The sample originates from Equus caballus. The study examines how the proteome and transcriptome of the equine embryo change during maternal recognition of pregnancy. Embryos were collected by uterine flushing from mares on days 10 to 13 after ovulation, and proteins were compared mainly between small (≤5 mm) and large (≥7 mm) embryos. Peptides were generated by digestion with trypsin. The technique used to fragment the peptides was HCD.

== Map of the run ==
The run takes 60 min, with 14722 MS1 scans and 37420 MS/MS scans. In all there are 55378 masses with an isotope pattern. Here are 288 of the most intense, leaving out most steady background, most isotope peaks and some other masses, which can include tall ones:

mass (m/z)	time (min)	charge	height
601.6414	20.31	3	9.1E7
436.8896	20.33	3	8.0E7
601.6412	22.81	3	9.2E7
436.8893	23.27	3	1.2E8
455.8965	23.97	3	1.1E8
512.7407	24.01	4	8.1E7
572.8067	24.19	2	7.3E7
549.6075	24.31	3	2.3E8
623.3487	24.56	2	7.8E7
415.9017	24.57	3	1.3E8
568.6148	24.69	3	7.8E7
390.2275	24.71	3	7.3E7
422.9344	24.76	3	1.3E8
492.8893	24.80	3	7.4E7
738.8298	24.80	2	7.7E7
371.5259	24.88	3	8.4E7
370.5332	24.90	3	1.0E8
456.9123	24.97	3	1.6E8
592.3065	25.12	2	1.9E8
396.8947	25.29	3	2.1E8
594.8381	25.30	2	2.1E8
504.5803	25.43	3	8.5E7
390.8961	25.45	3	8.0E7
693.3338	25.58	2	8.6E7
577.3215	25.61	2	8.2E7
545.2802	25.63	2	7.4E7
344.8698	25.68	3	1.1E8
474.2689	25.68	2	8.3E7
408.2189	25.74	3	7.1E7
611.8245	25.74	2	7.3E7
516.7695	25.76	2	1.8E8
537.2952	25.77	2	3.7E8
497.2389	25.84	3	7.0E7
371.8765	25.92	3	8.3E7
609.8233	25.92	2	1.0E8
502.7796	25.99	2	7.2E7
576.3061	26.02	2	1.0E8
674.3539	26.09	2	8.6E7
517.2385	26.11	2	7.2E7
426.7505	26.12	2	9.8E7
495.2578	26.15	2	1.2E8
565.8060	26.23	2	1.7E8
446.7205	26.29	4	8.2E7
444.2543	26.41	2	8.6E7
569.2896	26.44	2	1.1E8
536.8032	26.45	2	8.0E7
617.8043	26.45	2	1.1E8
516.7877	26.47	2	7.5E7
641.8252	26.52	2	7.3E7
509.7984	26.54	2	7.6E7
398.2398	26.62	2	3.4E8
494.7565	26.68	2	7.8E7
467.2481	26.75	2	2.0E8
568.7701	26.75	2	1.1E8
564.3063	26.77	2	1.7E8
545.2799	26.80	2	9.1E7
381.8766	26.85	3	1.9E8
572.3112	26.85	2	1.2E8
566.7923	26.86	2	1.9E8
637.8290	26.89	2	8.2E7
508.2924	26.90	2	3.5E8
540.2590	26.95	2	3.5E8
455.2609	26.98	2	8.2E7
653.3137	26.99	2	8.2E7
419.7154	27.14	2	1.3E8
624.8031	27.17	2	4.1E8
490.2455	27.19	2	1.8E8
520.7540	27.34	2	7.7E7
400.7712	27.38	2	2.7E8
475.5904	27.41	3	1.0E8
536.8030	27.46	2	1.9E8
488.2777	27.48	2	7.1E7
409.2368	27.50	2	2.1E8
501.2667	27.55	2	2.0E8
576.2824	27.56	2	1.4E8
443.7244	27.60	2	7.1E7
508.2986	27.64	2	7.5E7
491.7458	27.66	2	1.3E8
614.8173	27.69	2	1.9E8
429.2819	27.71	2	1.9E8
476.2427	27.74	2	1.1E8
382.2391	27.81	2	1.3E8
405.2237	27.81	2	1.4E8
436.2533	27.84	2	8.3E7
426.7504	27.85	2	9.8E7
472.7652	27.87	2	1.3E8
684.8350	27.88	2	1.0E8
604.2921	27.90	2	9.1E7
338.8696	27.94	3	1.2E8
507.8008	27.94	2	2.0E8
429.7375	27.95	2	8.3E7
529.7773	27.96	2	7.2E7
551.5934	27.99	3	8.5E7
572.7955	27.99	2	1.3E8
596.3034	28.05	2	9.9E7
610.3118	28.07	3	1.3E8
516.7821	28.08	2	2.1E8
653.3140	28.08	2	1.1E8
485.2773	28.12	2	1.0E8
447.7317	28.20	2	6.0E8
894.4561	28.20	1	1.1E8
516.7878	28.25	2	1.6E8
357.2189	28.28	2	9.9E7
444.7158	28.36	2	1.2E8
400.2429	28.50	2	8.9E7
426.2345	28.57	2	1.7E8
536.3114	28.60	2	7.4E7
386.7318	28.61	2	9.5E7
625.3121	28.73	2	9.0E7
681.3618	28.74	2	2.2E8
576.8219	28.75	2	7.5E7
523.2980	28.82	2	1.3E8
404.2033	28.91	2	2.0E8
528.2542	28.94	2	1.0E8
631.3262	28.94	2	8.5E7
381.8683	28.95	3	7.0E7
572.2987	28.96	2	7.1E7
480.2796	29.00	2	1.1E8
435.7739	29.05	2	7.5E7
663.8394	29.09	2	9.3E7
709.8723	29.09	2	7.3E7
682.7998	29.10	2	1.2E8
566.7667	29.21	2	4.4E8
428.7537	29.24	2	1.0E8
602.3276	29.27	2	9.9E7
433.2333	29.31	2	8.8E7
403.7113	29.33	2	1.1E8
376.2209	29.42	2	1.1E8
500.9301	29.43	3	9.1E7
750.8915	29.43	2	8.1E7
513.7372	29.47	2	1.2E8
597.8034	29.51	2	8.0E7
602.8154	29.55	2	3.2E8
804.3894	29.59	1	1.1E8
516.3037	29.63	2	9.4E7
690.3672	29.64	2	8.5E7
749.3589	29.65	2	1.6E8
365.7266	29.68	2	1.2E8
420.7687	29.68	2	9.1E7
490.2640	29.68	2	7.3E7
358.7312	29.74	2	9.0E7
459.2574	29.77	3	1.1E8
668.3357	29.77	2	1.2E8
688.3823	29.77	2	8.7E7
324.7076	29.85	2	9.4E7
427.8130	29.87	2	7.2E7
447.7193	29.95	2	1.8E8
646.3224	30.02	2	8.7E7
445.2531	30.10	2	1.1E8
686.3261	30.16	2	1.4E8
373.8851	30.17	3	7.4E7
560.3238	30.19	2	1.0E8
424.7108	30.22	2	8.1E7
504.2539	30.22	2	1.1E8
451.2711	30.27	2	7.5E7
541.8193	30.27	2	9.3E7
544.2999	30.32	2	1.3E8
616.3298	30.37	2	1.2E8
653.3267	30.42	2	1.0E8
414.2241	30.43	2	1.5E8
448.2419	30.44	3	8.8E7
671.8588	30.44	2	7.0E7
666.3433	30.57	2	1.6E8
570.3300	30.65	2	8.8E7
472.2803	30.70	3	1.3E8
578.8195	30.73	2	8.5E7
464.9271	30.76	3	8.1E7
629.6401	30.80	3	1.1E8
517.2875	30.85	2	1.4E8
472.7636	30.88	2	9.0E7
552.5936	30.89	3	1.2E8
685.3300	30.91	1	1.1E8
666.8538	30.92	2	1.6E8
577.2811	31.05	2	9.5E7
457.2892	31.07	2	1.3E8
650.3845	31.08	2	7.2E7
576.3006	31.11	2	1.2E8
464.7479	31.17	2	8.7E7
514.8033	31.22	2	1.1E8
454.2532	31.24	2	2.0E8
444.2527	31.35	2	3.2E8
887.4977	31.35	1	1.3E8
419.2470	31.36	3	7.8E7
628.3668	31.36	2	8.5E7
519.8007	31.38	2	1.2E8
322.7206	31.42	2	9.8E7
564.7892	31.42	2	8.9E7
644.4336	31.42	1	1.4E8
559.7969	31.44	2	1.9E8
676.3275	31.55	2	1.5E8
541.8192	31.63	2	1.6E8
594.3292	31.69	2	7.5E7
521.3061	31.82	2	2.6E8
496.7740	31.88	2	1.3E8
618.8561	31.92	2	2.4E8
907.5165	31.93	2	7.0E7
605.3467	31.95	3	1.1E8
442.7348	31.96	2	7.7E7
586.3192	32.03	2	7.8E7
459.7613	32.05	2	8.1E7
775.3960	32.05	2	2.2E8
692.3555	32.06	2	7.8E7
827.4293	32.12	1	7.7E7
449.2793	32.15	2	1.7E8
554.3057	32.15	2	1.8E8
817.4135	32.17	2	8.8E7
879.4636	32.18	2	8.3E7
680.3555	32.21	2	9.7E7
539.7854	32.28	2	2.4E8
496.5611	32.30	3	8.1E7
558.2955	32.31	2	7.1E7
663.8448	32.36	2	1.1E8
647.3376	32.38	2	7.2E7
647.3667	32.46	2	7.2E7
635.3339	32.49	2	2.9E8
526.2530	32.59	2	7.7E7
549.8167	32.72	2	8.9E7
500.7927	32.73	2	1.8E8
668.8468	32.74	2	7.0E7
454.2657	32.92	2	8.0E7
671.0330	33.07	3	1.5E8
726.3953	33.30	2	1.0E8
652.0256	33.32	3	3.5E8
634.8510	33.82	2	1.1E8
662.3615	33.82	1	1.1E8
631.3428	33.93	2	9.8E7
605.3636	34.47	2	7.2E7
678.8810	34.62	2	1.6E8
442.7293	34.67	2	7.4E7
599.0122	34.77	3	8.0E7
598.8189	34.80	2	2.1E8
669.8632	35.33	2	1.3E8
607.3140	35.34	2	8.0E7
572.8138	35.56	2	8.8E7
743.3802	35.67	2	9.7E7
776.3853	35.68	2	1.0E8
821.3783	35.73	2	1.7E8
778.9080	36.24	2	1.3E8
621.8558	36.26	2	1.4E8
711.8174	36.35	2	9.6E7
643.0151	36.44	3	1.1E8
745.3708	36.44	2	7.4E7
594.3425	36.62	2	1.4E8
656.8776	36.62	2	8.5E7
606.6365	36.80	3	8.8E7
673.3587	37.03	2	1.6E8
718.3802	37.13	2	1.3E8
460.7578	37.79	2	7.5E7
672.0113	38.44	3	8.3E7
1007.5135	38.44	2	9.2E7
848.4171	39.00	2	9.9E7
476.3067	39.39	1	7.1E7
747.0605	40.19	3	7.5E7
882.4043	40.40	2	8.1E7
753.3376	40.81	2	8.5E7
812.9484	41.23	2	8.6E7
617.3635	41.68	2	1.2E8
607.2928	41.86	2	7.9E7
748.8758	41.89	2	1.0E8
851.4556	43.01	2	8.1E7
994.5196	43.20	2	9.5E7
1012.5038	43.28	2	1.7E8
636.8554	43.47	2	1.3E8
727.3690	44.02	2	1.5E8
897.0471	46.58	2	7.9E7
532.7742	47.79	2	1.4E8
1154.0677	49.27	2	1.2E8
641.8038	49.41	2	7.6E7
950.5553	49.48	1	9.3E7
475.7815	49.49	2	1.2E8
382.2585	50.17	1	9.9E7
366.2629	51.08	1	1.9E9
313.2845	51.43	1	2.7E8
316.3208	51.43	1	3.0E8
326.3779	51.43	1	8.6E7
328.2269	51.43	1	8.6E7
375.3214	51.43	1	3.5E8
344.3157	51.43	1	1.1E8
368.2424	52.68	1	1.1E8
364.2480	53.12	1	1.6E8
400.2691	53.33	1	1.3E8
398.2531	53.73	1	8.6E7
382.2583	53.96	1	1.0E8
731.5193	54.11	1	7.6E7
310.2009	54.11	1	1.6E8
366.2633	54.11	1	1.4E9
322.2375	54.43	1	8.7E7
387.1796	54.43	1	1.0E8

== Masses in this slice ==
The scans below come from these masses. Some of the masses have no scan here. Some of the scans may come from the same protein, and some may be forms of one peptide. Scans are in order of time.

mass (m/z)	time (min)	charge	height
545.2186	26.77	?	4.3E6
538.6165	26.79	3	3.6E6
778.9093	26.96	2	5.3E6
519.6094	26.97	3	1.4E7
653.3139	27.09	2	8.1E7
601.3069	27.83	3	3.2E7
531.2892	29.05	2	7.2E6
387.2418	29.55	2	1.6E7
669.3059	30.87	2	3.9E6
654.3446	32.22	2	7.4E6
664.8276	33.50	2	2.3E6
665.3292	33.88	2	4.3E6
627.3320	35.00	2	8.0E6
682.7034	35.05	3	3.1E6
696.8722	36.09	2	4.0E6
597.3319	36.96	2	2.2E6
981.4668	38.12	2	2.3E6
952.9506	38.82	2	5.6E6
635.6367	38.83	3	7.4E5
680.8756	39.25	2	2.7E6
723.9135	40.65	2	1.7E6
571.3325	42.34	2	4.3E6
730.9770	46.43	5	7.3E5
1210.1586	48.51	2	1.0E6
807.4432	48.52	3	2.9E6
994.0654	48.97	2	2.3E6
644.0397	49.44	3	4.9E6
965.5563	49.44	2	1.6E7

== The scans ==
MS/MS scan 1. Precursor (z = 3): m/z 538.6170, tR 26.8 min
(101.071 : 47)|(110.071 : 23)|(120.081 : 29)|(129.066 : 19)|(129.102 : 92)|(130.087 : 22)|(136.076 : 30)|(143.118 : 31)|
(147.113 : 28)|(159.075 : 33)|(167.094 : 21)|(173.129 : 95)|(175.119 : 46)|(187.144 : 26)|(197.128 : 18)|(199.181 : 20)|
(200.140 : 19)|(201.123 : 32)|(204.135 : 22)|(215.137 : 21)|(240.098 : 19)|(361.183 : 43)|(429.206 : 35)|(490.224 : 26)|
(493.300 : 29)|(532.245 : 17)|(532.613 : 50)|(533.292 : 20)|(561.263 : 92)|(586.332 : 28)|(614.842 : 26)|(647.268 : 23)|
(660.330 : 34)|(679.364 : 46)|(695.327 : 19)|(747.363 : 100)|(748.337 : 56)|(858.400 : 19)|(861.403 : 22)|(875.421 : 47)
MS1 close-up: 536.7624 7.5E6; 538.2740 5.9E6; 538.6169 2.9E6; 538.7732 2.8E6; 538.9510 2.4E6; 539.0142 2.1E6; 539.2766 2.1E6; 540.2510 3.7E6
Peptide call: QQEGE(+57.02)SRLNLVQR (speculative, 35%); or another sequence or form (fair, 65%)
Marked peaks:
y1 +R: 175.12
y8^2: 493.30
y9^2 +E(+57.02): 586.33
y10^2 +G: 614.84
y11^2 +E: 679.36
b2-17: 240.10
a1: 101.07
precursor-18^3: 532.61

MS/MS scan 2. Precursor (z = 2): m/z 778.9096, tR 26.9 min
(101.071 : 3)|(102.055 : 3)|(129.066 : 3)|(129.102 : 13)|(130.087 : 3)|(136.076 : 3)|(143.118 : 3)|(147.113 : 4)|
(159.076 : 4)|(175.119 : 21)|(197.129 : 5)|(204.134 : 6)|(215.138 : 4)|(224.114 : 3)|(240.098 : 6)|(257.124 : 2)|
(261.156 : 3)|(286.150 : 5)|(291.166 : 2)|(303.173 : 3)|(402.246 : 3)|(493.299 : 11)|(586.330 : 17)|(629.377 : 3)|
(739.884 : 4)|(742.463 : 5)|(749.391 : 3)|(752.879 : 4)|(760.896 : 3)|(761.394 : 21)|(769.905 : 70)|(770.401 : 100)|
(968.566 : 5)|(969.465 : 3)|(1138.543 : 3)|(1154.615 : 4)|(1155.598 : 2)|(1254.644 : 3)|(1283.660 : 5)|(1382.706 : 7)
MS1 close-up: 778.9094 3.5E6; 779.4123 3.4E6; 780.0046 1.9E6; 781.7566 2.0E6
Peptide call: QQEGESRLNLVQR (firm, 99%)
Marked peaks:
y1 +R: 175.12
y2 +Q: 303.17
y3 +V: 402.25
y5 +NL: 629.38
y6 +L: 742.46
y8^2 +SR: 493.30
y10^2 +GE: 586.33
b2 +QQ: 257.12
b11: 1254.64
b12 +Q: 1382.71
y2-17: 286.15
y8-17: 968.57
y10-17: 1154.62
y11-17: 1283.66
b2-17: 240.10
b10-17: 1138.54
a1: 101.07
precursor-18^2: 769.91
precursor-17^2: 770.40
immonium E: 102.06

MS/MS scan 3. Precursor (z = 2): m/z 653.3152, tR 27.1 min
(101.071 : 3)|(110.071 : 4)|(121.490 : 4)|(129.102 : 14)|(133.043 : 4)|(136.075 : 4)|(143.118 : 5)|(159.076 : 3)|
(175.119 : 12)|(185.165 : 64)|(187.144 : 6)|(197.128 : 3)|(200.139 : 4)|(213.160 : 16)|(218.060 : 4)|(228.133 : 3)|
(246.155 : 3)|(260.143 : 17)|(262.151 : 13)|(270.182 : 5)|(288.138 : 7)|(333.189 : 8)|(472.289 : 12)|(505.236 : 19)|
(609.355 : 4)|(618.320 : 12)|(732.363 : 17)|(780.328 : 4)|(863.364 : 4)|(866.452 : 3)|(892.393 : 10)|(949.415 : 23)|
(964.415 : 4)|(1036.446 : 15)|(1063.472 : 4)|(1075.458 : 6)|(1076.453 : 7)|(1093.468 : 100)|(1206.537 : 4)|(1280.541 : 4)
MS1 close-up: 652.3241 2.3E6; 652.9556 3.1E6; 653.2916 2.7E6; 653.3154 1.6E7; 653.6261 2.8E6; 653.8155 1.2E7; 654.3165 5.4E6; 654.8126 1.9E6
Peptide call: VIGSGC(+57.02)NLD(+57.02)SAR (good, 90%)
Marked peaks:
y1 +R: 175.12
y2 +A: 246.16
y3 +S: 333.19
y4 +D(+57.02): 505.24
y5 +L: 618.32
y6 +N: 732.36
y7 +C(+57.02): 892.39
y8 +G: 949.42
y9 +S: 1036.45
y10 +G: 1093.47
b2 +VI: 213.16
b3 +G: 270.18
y10-18: 1075.46
a2: 185.17
int SA: 159.08
int NL-28: 200.14
int GC(+57.02): 218.06
int NL: 228.13
immonium C(cam): 133.04
y10-18 iso1: 1076.45

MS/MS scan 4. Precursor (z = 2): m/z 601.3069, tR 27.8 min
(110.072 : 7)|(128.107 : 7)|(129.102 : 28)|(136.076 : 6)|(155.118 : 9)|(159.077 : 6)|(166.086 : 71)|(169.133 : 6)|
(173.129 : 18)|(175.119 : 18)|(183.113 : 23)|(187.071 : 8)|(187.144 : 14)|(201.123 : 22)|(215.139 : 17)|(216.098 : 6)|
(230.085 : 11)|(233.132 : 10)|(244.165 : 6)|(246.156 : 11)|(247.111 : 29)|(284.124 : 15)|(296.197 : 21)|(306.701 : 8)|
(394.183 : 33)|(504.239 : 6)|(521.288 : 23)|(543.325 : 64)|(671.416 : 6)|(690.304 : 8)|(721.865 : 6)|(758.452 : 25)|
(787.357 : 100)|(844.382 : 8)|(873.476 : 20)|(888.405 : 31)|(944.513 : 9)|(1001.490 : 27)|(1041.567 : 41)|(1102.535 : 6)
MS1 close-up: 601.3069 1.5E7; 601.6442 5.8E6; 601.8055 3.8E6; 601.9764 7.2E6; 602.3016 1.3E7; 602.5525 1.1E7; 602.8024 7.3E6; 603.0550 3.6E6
Peptide call: VTLTPE(+57.02)EEAR (fair, 65%); or another sequence or form (speculative, 35%)
Marked peaks:
y1 +R: 175.12
y2 +A: 246.16
y4 +EE: 504.24
y5 +E(+57.02): 690.30
y6 +P: 787.36
y6^2: 394.18
y7 +T: 888.41
y8 +L: 1001.49
y9 +T: 1102.54
b2 +VT: 201.12
b2-18: 183.11
b3-18: 296.20
a2: 173.13
int TL-28: 187.14
int TL: 215.14
int PE(+57.02): 284.12

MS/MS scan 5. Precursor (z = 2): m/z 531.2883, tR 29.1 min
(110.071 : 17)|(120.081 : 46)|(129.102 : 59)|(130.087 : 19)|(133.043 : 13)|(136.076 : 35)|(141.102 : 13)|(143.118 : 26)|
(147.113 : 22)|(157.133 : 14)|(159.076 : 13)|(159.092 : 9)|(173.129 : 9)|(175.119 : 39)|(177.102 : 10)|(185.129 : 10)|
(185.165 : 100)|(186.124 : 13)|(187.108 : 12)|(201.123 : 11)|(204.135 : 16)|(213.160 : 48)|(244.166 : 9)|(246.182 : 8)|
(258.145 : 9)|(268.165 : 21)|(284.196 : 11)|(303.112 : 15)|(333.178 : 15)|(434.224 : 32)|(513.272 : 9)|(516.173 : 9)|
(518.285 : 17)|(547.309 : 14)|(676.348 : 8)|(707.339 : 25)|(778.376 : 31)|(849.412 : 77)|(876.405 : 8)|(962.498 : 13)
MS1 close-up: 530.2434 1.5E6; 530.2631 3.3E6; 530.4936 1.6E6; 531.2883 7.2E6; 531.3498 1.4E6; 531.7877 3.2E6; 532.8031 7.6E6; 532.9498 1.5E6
Peptide call: VLAAC(+57.02)LTE(+57.02)K (fair, 70%); or another sequence or form (speculative, 30%)
Marked peaks:
y1 +K: 147.11
y2 +E(+57.02): 333.18
y3 +T: 434.22
y4 +L: 547.31
y5 +C(+57.02): 707.34
y6 +A: 778.38
y7 +A: 849.41
y8 +L: 962.50
b2 +VL: 213.16
b3 +A: 284.20
y1-18: 129.10
y1-17: 130.09
a2: 185.17
int LA-28: 157.13
int LA: 185.13
int AAC(+57.02): 303.11
immonium C(cam): 133.04

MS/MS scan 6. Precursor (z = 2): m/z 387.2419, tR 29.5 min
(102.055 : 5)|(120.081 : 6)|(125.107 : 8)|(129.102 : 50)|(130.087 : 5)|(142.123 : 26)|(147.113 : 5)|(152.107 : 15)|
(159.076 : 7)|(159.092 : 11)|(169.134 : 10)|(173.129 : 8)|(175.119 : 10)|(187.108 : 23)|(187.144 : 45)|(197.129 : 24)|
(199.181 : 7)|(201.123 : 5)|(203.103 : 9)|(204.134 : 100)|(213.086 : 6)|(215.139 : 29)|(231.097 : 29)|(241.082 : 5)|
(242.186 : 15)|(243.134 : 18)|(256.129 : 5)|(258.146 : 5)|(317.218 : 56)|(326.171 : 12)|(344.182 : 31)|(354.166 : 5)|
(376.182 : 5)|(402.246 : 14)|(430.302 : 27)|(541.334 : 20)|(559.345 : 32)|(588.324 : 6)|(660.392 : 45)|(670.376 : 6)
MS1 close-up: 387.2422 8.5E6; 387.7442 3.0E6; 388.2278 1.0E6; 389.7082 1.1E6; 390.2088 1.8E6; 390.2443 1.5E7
Peptide call: TLEGLLK (speculative, 25%); or ITLEVAK (speculative, 15%); or TELLGLK (speculative, 10%); or TEILGIK (speculative, 10%); or another sequence or form (tentative, 40%)
Marked peaks for the leading candidate:
y1 +K: 147.11
y4 +GLL: 430.30
y5 +E: 559.35
b2 +TL: 215.14
b3 +E: 344.18
y1-18: 129.10
y1-17: 130.09
y2-18: 242.19
y5-18: 541.33
b2-18: 197.13
b3-18: 326.17
a2: 187.14
immonium E: 102.06

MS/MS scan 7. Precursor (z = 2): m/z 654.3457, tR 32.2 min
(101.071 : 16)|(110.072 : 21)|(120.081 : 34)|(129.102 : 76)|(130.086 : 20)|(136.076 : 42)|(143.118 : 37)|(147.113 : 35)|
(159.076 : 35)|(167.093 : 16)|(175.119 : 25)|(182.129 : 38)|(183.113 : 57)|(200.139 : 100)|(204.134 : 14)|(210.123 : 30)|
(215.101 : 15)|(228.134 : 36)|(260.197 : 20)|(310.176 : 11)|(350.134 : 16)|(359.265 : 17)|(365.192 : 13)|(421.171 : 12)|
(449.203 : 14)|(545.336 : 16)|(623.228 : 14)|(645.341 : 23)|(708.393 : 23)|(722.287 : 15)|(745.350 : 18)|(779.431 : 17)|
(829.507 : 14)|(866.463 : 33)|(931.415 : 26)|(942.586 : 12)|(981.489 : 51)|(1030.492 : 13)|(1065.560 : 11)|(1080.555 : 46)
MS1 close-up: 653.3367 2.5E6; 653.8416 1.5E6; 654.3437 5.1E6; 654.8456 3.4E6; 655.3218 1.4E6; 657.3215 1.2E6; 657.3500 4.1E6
Peptide call: QVVDSAYE(+57.02)VIK (fair, 75%); or another sequence or form (speculative, 25%)
Marked peaks:
y1 +K: 147.11
y2 +I: 260.20
y3 +V: 359.27
y5 +YE(+57.02): 708.39
y6 +A: 779.43
y7 +S: 866.46
y8 +D: 981.49
y9 +V: 1080.56
b2 +QV: 228.13
y1-18: 129.10
y1-17: 130.09
b2-18: 210.12
b3-17: 310.18
b7-18: 745.35
b8-18: 931.42
b9-18: 1030.49
a1: 101.07
a2: 200.14
precursor-18^2: 645.34
int SA: 159.08
int VD: 215.10
int YE(+57.02): 350.13
int AYE(+57.02): 421.17
int YE(+57.02)V: 449.20
immonium Y: 136.08

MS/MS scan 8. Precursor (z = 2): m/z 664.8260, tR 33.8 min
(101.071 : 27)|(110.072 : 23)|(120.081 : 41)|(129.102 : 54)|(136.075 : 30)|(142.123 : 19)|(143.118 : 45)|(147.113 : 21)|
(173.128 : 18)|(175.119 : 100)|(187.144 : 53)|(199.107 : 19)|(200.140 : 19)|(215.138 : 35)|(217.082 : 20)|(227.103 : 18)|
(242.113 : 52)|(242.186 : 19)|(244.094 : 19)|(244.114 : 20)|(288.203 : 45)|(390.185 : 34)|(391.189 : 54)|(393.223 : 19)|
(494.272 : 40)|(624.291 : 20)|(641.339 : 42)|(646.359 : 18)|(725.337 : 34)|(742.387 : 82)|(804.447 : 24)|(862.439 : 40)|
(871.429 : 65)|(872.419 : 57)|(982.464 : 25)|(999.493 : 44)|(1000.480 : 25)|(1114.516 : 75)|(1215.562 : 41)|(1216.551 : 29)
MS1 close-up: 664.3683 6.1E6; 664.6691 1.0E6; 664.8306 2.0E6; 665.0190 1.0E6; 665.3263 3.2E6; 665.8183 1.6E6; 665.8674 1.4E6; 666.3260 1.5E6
Peptide call: ITDQETFTFAR (firm, 99%)
Marked peaks:
y1 +R: 175.12
y3 +FA: 393.22
y4 +T: 494.27
y5 +F: 641.34
y6 +T: 742.39
y7 +E: 871.43
y8 +Q: 999.49
y9 +D: 1114.52
y10 +T: 1215.56
b2 +IT: 215.14
y8-17: 982.46
a2: 187.14
int TD: 217.08
int DQ: 244.09
immonium Q: 101.07
immonium F: 120.08

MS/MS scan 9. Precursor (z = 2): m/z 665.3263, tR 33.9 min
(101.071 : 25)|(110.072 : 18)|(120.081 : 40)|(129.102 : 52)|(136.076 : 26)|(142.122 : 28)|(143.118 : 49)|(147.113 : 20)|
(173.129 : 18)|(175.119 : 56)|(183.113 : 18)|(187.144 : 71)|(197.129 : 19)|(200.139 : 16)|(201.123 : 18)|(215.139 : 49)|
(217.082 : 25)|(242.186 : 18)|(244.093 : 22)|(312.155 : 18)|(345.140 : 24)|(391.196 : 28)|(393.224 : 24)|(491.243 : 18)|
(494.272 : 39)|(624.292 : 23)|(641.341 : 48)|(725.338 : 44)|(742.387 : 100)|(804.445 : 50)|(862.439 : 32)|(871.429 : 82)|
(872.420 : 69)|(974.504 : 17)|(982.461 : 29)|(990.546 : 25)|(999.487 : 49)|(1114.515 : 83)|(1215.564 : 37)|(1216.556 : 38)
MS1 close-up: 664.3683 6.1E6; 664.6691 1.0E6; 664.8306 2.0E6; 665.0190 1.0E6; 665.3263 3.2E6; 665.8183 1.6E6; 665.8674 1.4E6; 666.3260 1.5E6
Peptide call: ITDQETFTFAR as its M+1 isotope (firm, 99%)
Marked peaks:
y1 +R: 175.12
y3 +FA: 393.22
y4 +T: 494.27
y5 +F: 641.34
y6 +T: 742.39
y7 +E: 871.43
y8 +Q: 999.49
y9 +D: 1114.52
y10 +T: 1215.56
b2 +IT: 215.14
y8-17: 982.46
y8-18^2: 491.24
b2-18: 197.13
b3-18: 312.16
a2: 187.14
int TD: 217.08
int DQ: 244.09
int TDQ: 345.14
immonium Q: 101.07
immonium F: 120.08

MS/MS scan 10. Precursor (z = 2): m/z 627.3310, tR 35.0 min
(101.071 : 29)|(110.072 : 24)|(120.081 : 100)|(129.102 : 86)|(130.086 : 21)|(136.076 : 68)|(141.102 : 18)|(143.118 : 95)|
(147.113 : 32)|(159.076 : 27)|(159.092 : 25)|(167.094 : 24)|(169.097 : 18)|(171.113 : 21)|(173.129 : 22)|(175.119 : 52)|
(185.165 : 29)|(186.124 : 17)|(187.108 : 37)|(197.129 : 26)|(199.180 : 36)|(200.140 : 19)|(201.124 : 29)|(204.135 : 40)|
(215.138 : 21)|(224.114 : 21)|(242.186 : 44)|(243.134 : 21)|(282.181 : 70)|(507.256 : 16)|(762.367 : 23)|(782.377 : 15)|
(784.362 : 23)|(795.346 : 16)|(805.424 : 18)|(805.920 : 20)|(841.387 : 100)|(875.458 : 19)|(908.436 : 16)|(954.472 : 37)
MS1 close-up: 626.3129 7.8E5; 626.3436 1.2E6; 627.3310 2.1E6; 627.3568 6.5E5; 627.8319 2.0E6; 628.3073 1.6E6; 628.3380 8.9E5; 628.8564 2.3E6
Peptide call: VSLLGGGYC(+57.02)ISK (good, 90%)
Marked peaks:
y1 +K: 147.11
y4 +C(+57.02)IS: 507.26
y7 +GGY: 784.36
y8 +G: 841.39
y9 +L: 954.47
b2 +VS: 187.11
y1-18: 129.10
y1-17: 130.09
b2-18: 169.10
b3-18: 282.18
immonium Y: 136.08

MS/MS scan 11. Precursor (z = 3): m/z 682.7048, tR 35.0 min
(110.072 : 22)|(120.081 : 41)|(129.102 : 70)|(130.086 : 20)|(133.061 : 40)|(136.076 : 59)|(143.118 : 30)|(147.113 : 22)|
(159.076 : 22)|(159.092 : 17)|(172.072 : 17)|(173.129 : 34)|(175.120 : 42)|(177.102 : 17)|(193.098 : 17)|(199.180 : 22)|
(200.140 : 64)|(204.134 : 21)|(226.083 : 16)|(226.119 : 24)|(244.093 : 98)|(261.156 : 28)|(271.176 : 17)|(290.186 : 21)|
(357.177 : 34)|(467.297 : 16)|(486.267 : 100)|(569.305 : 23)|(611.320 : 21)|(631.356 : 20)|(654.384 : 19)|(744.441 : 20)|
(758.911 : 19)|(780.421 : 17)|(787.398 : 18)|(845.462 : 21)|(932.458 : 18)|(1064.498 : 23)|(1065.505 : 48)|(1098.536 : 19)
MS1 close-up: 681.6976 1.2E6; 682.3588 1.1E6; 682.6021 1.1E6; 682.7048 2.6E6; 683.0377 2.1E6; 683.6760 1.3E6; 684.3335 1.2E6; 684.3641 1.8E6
Peptide call: DQLIQNLLKEEHVPQNK (good, 90%)
Marked peaks:
y1 +K: 147.11
y2 +N: 261.16
y4 +PQ: 486.27
y14^2: 845.46
b2 +DQ: 244.09
b3 +L: 357.18
y1-18: 129.10
y1-17: 130.09
b2-18: 226.08
immonium H: 110.07

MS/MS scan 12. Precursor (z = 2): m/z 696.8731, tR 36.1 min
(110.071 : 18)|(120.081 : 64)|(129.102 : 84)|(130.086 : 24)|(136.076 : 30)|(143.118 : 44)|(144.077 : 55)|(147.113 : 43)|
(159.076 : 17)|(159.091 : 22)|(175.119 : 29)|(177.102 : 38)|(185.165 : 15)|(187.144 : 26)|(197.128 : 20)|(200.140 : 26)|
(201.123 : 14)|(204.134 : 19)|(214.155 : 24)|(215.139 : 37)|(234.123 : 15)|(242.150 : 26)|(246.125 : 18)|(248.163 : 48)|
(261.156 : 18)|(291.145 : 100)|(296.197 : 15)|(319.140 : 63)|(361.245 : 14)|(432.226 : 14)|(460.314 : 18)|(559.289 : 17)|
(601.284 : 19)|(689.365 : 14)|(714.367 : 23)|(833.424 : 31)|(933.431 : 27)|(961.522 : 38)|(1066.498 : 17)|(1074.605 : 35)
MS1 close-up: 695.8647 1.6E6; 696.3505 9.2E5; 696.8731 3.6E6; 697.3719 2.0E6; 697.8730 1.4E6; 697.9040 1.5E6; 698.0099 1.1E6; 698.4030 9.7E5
Peptide call: KGFLNEEDVLTK (firm, 99%)
Marked peaks:
y1 +K: 147.11
y2 +T: 248.16
y3 +L: 361.25
y4 +V: 460.31
y7 +EED: 833.42
b6: 689.37
b8 +ED: 933.43
y1-18: 129.10
y1-17: 130.09
int GFLN: 432.23
immonium F: 120.08

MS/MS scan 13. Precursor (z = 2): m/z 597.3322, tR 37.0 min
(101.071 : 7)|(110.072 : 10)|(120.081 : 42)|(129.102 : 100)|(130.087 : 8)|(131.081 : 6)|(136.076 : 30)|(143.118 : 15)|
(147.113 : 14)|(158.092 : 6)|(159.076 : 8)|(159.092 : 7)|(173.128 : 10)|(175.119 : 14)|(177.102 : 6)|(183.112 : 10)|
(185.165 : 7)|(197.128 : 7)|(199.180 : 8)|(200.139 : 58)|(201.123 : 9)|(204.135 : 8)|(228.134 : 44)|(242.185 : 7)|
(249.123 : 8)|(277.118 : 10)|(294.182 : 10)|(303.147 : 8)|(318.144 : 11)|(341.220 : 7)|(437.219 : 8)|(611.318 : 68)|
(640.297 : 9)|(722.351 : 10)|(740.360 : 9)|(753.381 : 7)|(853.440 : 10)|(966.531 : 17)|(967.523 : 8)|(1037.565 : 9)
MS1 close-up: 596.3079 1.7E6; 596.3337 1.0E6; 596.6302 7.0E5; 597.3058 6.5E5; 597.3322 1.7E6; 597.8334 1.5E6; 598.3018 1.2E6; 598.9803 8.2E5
Peptide call: (+57.02)-VAIIEPGYFK (good, 85%); or another sequence or form (speculative, 15%)
Marked peaks:
y1 +K: 147.11
y2 +F: 294.18
y5 +PGY: 611.32
y6 +E: 740.36
y7 +I: 853.44
y8 +I: 966.53
y9 +A: 1037.57
b2 +(+57.02)-VA: 228.13
b3 +I: 341.22
y1-17: 130.09
y6-18: 722.35
a1: 129.10
a2: 200.14
int PGY: 318.14
immonium F: 120.08
immonium Y: 136.08

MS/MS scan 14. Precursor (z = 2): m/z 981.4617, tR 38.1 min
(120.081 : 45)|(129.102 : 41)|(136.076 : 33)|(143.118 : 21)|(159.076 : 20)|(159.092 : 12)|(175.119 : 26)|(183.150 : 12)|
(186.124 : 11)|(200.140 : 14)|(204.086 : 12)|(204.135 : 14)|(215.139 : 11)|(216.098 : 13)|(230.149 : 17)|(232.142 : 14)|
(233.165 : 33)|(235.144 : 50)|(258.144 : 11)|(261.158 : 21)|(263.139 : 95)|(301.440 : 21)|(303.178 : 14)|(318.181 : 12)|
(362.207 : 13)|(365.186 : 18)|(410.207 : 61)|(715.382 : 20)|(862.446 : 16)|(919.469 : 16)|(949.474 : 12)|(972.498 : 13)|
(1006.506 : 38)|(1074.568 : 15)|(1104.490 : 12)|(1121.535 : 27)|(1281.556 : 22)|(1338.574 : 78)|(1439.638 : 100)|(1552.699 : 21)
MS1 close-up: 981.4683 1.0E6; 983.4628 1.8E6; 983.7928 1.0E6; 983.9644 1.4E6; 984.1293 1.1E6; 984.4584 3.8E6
Peptide call: none found

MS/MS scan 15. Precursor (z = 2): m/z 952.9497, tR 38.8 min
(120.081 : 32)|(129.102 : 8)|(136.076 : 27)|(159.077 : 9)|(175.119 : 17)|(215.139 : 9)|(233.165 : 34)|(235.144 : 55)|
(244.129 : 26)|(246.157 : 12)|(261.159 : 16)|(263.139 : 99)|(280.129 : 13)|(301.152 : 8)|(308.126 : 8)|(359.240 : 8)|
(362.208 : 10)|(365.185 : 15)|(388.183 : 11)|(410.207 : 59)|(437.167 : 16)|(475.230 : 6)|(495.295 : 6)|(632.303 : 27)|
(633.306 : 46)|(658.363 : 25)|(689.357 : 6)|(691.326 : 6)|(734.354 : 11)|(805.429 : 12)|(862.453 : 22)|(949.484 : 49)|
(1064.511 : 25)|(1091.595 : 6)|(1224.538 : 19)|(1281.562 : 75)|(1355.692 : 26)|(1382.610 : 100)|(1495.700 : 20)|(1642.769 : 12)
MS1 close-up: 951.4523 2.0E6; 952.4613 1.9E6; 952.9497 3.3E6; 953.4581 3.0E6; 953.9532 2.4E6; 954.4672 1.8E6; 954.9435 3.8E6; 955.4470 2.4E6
Peptide call: YVFITGC(+57.02)DSGFGNQLAR (firm, 99%)
Marked peaks:
y1 +R: 175.12
y2 +A: 246.16
y3 +L: 359.24
y6 +GNQ: 658.36
y7 +F: 805.43
y8 +G: 862.45
y9 +S: 949.48
y10 +D: 1064.51
y11 +C(+57.02): 1224.54
y12 +G: 1281.56
y13 +T: 1382.61
y14 +I: 1495.70
y15 +F: 1642.77
b2 +YV: 263.14
b3 +F: 410.21
a2: 235.14
int TG: 159.08
int IT: 215.14
int FI-28: 233.17
int FI: 261.16
int FIT: 362.21
immonium F: 120.08
immonium Y: 136.08

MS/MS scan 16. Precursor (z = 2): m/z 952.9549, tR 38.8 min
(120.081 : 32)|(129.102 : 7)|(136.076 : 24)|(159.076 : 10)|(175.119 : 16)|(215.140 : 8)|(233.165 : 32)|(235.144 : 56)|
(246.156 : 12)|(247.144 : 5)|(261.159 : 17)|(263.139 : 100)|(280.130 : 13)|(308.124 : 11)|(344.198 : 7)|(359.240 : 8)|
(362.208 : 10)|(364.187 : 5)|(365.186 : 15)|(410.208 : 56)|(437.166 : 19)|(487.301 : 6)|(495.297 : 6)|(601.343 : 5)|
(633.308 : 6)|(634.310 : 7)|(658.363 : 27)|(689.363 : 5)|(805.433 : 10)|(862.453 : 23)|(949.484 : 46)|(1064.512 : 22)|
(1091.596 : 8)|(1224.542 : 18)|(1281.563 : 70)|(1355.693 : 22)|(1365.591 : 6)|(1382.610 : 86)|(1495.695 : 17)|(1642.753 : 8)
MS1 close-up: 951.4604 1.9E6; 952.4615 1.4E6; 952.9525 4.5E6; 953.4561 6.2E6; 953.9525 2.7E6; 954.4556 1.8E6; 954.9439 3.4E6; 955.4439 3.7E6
Same precursor as scan 15 and at about the same time. Recurring here: scan 15's y8, y9, y10, y11, y12, y13, y14 and y15.
Peptide call: YVFITGC(+57.02)DSGFGNQLAR (firm, 99%)
Marked peaks:
y1 +R: 175.12
y2 +A: 246.16
y3 +L: 359.24
y4 +Q: 487.30
y5 +N: 601.34
y6 +G: 658.36
y7 +F: 805.43
y8 +G: 862.45
y9 +S: 949.48
y10 +D: 1064.51
y11 +C(+57.02): 1224.54
y12 +G: 1281.56
y13 +T: 1382.61
y14 +I: 1495.70
y15 +F: 1642.75
b2 +YV: 263.14
b3 +F: 410.21
y13-17: 1365.59
a2: 235.14
int TG: 159.08
int IT: 215.14
int FI-28: 233.17
int VF: 247.14
int FI: 261.16
int FIT-18: 344.20
int FIT: 362.21
immonium F: 120.08
immonium Y: 136.08

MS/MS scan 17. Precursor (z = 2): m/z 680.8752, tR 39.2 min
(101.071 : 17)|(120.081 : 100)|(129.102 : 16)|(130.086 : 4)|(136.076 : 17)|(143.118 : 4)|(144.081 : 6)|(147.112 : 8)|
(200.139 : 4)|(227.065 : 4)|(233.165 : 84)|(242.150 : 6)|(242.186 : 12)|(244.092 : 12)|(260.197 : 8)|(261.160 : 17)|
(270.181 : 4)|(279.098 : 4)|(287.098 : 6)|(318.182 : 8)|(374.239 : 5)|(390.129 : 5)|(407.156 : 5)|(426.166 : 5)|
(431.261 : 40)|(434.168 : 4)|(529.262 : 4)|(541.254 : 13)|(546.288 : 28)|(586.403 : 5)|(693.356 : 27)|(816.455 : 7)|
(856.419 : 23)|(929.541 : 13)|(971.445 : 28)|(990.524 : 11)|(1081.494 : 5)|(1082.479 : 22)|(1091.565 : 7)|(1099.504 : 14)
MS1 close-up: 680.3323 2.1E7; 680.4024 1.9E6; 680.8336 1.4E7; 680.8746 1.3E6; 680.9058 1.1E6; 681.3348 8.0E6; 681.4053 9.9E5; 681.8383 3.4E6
Peptide call: KIEPEFQQTLK (fair, 65%); or another sequence or form (speculative, 35%)
Marked peaks:
y1 +K: 147.11
y2 +L: 260.20
y8: 990.52
b2 +KI: 242.19
y1-18: 129.10
y1-17: 130.09
immonium Q: 101.07
immonium F: 120.08
Likely co-fragmented peptide: GLFIIDDKGILR/2 at m/z 680.40, with b3 318.18, y5 586.40, y7 816.46, y8 929.54

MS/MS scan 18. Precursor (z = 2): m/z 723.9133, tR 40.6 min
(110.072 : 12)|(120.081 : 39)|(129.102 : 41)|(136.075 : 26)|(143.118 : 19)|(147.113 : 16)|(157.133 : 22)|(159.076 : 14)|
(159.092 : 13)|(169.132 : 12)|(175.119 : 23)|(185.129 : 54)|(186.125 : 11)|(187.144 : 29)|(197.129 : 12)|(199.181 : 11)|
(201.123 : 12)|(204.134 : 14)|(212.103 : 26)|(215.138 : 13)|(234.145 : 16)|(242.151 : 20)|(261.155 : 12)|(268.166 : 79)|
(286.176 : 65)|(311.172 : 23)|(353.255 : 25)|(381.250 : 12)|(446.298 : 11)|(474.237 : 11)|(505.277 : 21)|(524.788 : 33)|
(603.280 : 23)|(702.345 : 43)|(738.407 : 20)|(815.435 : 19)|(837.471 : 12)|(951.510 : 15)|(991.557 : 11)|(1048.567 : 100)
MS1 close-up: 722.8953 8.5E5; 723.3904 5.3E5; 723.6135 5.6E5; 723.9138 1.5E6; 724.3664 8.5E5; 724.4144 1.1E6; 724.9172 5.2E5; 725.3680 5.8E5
Peptide call: LATLPNVYEVISK (firm, 99%)
Marked peaks:
y1 +K: 147.11
y2 +S: 234.15
y4 +VI: 446.30
y6 +YE: 738.41
y7 +V: 837.47
y8 +N: 951.51
y9 +P: 1048.57
y9^2: 524.79
b2 +LA: 185.13
b3 +T: 286.18
y1-18: 129.10
b3-18: 268.17
b4-18: 381.25
a2: 157.13
int TL-28: 187.14
int TL-18: 197.13
int IS: 201.12
int PN: 212.10
int TL: 215.14
int PNV: 311.17
int PNVY: 474.24
int PNVYE: 603.28
int PNVYEV: 702.35
immonium Y: 136.08

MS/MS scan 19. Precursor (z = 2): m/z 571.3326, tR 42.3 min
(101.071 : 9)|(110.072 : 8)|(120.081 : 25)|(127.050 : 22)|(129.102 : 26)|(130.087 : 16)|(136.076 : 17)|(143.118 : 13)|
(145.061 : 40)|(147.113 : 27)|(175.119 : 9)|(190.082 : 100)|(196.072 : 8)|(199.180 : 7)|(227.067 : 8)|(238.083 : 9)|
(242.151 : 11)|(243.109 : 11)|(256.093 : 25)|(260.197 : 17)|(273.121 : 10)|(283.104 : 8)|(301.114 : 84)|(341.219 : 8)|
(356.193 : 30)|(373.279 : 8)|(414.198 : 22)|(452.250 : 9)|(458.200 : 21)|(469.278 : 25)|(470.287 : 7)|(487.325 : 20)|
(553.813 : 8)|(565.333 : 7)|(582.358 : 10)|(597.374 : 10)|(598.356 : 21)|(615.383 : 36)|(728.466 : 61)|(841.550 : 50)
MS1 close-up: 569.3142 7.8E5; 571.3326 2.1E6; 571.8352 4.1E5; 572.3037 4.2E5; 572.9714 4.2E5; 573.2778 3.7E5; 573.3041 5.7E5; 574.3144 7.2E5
Peptide call: (+57.02)-DQLIQNLLK (tentative, 50%); or D(+57.02)QLIQNLLK (speculative, 25%); or another sequence or form (speculative, 25%)
The doubt is over which residue is modified.
Marked peaks for the leading candidate:
y1 +K: 147.11
y2 +L: 260.20
y3 +L: 373.28
y4 +N: 487.33
y5 +Q: 615.38
y6 +I: 728.47
y7 +L: 841.55
b2 +(+57.02)-DQ: 301.11
b3 +L: 414.20
y1-18: 129.10
y1-17: 130.09
y5-17: 598.36
b2-18: 283.10
a1: 145.06
a2: 273.12
int QL: 242.15
int QN: 243.11
int NLL: 341.22
int IQN: 356.19
int LIQN: 469.28
immonium Q: 101.07

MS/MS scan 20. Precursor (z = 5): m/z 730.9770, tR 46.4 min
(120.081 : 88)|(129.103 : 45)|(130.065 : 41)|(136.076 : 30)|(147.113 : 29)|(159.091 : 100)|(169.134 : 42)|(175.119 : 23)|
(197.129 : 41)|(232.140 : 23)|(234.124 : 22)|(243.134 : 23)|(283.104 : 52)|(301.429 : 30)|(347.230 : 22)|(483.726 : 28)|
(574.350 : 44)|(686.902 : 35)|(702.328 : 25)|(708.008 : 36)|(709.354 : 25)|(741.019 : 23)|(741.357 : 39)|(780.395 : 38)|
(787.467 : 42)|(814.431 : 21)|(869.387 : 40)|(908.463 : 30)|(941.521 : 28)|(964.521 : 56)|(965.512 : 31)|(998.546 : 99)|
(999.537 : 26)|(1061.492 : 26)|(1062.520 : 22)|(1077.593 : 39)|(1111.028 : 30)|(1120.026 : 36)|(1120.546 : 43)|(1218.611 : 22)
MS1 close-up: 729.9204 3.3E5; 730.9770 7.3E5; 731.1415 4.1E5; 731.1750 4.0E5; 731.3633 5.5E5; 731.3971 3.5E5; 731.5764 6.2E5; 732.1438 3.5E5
Peptide call: LGVHPLSC(+57.02)HGWILGEHGDSSVPVWSGVNVAGVSLK (tentative, 60%); or another sequence or form (tentative, 40%)
Marked peaks:
y1 +K: 147.11
y3 +SL: 347.23
y6 +AGV: 574.35
y8 +NV: 787.47
y21^2: 1062.52
b21^2: 1120.03
y1-18: 129.10
b20-18^2: 1061.49
b21-18^2: 1111.03
immonium W: 159.09

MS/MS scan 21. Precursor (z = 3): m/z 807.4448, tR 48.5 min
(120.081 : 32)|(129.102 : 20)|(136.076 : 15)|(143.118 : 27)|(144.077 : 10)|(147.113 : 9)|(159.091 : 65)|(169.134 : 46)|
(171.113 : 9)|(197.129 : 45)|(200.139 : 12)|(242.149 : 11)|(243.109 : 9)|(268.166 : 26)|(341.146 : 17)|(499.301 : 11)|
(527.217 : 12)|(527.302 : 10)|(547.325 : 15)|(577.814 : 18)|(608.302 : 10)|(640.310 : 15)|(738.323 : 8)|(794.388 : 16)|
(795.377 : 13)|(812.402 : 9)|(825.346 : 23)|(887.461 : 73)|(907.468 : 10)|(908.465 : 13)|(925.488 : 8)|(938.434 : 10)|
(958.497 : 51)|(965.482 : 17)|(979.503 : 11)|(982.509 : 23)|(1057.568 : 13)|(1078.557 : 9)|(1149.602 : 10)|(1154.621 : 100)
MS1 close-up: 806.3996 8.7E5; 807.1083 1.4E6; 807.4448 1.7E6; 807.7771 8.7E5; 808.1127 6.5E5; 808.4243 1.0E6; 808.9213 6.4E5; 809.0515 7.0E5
Peptide call: GLWGLVNNAGIAVPVAPNEWLTK as its M+1 isotope (good, 90%)
Marked peaks:
y1 +K: 147.11
y4 +WLT: 547.33
y7 +PNE: 887.46
y8 +A: 958.50
y9 +V: 1057.57
y10 +P: 1154.62
y10^2: 577.81
b2 +GL: 171.11
b5 +WGL: 527.30
b9: 925.49
b10 +G: 982.51
y1-18: 129.10
b9-17: 908.47
b10-17: 965.48
b12-17: 1149.60
a2: 143.12
a5: 499.30
int VP-28: 169.13
int VP: 197.13
int AGI: 242.15
int NAG: 243.11
int AVP: 268.17
int PNE: 341.15
int PVAPNE: 608.30
int PNEWL: 640.31
immonium W: 159.09

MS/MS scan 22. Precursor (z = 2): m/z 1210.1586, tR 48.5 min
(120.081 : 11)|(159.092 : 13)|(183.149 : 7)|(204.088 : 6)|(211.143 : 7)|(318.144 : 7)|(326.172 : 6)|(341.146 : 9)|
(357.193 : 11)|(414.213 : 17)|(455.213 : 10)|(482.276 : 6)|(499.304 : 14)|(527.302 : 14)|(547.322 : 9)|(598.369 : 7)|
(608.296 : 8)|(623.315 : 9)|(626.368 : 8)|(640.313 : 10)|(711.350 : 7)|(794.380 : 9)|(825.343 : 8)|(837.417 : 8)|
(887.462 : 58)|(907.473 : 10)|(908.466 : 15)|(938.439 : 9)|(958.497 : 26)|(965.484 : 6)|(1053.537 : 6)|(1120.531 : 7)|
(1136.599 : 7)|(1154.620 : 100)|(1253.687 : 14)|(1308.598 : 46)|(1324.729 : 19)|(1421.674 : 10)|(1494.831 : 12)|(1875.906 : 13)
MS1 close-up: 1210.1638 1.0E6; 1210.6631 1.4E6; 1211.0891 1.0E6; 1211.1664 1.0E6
Peptide call: GLWGLVNNAGIAVPVAPNEWLTK (firm, 99%)
Marked peaks:
y4: 547.32
y7 +PNE: 887.46
y8 +A: 958.50
y10 +PV: 1154.62
y11 +V: 1253.69
y12 +A: 1324.73
y14 +GI: 1494.83
b3 +GLW: 357.19
b4 +G: 414.21
b5 +L: 527.30
b6 +V: 626.37
y10-18: 1136.60
b8-17: 837.42
b9-18: 907.47
b9-17: 908.47
b10-17: 965.48
a5: 499.30
a6: 598.37
int PNE: 341.15
int PNEWL: 640.31
immonium W: 159.09

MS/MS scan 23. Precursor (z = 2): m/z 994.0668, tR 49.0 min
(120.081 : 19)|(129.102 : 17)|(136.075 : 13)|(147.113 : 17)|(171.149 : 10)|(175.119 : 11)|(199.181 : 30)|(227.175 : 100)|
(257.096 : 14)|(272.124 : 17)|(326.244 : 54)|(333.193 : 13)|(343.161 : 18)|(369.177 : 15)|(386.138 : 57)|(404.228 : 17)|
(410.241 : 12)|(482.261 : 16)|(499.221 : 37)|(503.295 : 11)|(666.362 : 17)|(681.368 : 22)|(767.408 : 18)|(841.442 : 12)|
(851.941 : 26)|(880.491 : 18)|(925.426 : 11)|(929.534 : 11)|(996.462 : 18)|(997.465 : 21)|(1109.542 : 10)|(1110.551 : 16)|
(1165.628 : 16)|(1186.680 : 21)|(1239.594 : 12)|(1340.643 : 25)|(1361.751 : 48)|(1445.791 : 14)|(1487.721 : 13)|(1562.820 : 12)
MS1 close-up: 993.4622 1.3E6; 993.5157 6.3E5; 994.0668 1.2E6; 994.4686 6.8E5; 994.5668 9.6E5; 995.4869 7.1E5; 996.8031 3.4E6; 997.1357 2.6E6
Peptide call: LLVVSNPVD(+57.02)ILTYVAWK (fair, 75%); or another sequence or form (speculative, 25%)
Marked peaks:
y1 +K: 147.11
y2 +W: 333.19
y3 +A: 404.23
y4 +V: 503.30
y5 +Y: 666.36
y6 +T: 767.41
y7 +L: 880.49
y9 +D(+57.02)I: 1165.63
y11 +PV: 1361.75
y13 +SN: 1562.82
b2 +LL: 227.18
b3 +V: 326.24
y1-18: 129.10
a2: 199.18
int VD(+57.02): 272.12
int PVD(+57.02): 369.18
int PVD(+57.02)I: 482.26
immonium Y: 136.08

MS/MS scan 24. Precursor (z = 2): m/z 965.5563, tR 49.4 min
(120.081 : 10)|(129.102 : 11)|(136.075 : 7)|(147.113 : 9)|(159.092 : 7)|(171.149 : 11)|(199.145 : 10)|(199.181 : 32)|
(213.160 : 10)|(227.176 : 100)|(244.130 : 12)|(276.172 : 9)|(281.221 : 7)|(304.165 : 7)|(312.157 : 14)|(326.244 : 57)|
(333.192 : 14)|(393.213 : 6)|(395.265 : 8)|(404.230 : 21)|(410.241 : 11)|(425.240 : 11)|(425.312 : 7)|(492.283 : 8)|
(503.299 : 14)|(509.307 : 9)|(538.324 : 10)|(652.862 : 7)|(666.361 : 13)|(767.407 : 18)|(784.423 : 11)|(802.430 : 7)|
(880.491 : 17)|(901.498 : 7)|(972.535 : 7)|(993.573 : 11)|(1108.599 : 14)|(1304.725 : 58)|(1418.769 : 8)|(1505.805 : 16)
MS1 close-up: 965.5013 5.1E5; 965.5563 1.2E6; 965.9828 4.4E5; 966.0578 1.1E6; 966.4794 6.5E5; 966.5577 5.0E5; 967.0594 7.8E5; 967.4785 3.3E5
Peptide call: LLVVSNPVDILTYVAWK (firm, 99%)
Marked peaks:
y1 +K: 147.11
y2 +W: 333.19
y3 +A: 404.23
y4 +V: 503.30
y5 +Y: 666.36
y6 +T: 767.41
y7 +L: 880.49
y8 +I: 993.57
y9 +D: 1108.60
y11 +PV: 1304.73
y11^2: 652.86
y12 +N: 1418.77
y13 +S: 1505.81
b2 +LL: 227.18
b3 +V: 326.24
b4 +V: 425.31
y1-18: 129.10
a2: 199.18
int VV-28: 171.15
int VV: 199.15
int LV: 213.16
int PVD: 312.16
int PVDI: 425.24
int PVDIL: 538.32
immonium Y: 136.08
immonium W: 159.09

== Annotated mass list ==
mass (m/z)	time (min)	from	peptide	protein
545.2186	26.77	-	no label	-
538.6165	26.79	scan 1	QQEGE(+57.02)SRLNLVQR (only a guess)	LDHA, if the peptide is right
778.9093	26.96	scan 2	QQEGESRLNLVQR	LDHA
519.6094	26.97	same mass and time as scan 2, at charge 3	QQEGESRLNLVQR	LDHA
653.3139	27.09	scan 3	VIGSGC(+57.02)NLD(+57.02)SAR	LDHA
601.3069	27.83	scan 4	VTLTPE(+57.02)EEAR (uncertain)	LDHA, if the peptide is right
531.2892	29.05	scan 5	VLAAC(+57.02)LTE(+57.02)K (uncertain)	Retinol dehydrogenase 16 (A0A9L0RZ54), if the peptide is right
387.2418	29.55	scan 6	TLEGLLK (only a guess)	-
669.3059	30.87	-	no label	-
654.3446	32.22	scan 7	QVVDSAYE(+57.02)VIK (uncertain)	LDHA, if the peptide is right
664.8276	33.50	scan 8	ITDQETFTFAR	Cystathionine beta-synthase (F6TKY7)
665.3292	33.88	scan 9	ITDQETFTFAR as its M+1 isotope	Cystathionine beta-synthase (F6TKY7)
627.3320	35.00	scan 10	VSLLGGGYC(+57.02)ISK	-
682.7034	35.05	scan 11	DQLIQNLLKEEHVPQNK	LDHA
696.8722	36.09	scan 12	KGFLNEEDVLTK	Cystathionine beta-synthase (F6TKY7)
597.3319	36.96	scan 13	(+57.02)-VAIIEPGYFK	Retinol dehydrogenase 16 (A0A9L0RZ54)
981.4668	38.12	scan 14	no label	-
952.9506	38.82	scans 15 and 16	YVFITGC(+57.02)DSGFGNQLAR	Retinol dehydrogenase 16 (A0A9L0RZ54)
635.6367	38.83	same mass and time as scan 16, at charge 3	YVFITGC(+57.02)DSGFGNQLAR	Retinol dehydrogenase 16 (A0A9L0RZ54)
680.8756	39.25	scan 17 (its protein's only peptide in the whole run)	KIEPEFQQTLK (uncertain)	SCN7A, if the peptide is right (rests on one peptide)
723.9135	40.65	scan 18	LATLPNVYEVISK	MCM5
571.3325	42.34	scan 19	(+57.02)-DQLIQNLLK (only a guess)	LDHA, if the peptide is right
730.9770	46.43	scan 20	LGVHPLSC(+57.02)HGWILGEHGDSSVPVWSGVNVAGVSLK (uncertain)	LDHA, if the peptide is right
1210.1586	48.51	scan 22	GLWGLVNNAGIAVPVAPNEWLTK	a variant or close relative of Retinol dehydrogenase 16 (A0A9L0RZ54)
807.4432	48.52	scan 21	GLWGLVNNAGIAVPVAPNEWLTK as its M+1 isotope	a variant or close relative of Retinol dehydrogenase 16 (A0A9L0RZ54)
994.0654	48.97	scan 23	LLVVSNPVD(+57.02)ILTYVAWK (uncertain)	LDHA, if the peptide is right
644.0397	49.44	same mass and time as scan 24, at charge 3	LLVVSNPVDILTYVAWK	LDHA
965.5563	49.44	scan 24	LLVVSNPVDILTYVAWK	LDHA

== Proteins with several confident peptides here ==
- Scans 2, 3, 11 and 24: 4 peptides of L-lactate dehydrogenase (LDHA, A0A9L0S7B8). These scans cover residues 100-116, 194-206, 227-243 and 252-263 of its 426 residues. Scans 1, 4, 7, 19, 20 and 23 may belong here too.
- Scans 8, 9 and 12: 2 peptides of Cystathionine beta-synthase (LOC100057612, F6TKY7). These scans cover residues 340-350 and 408-419 of its 574 residues.
- Scans 13, 15, 16, 21 and 22: 3 peptides of Retinol dehydrogenase 16 (LOC100061740, A0A9L0RZ54) or of its close relatives. Scan 5 may belong here too.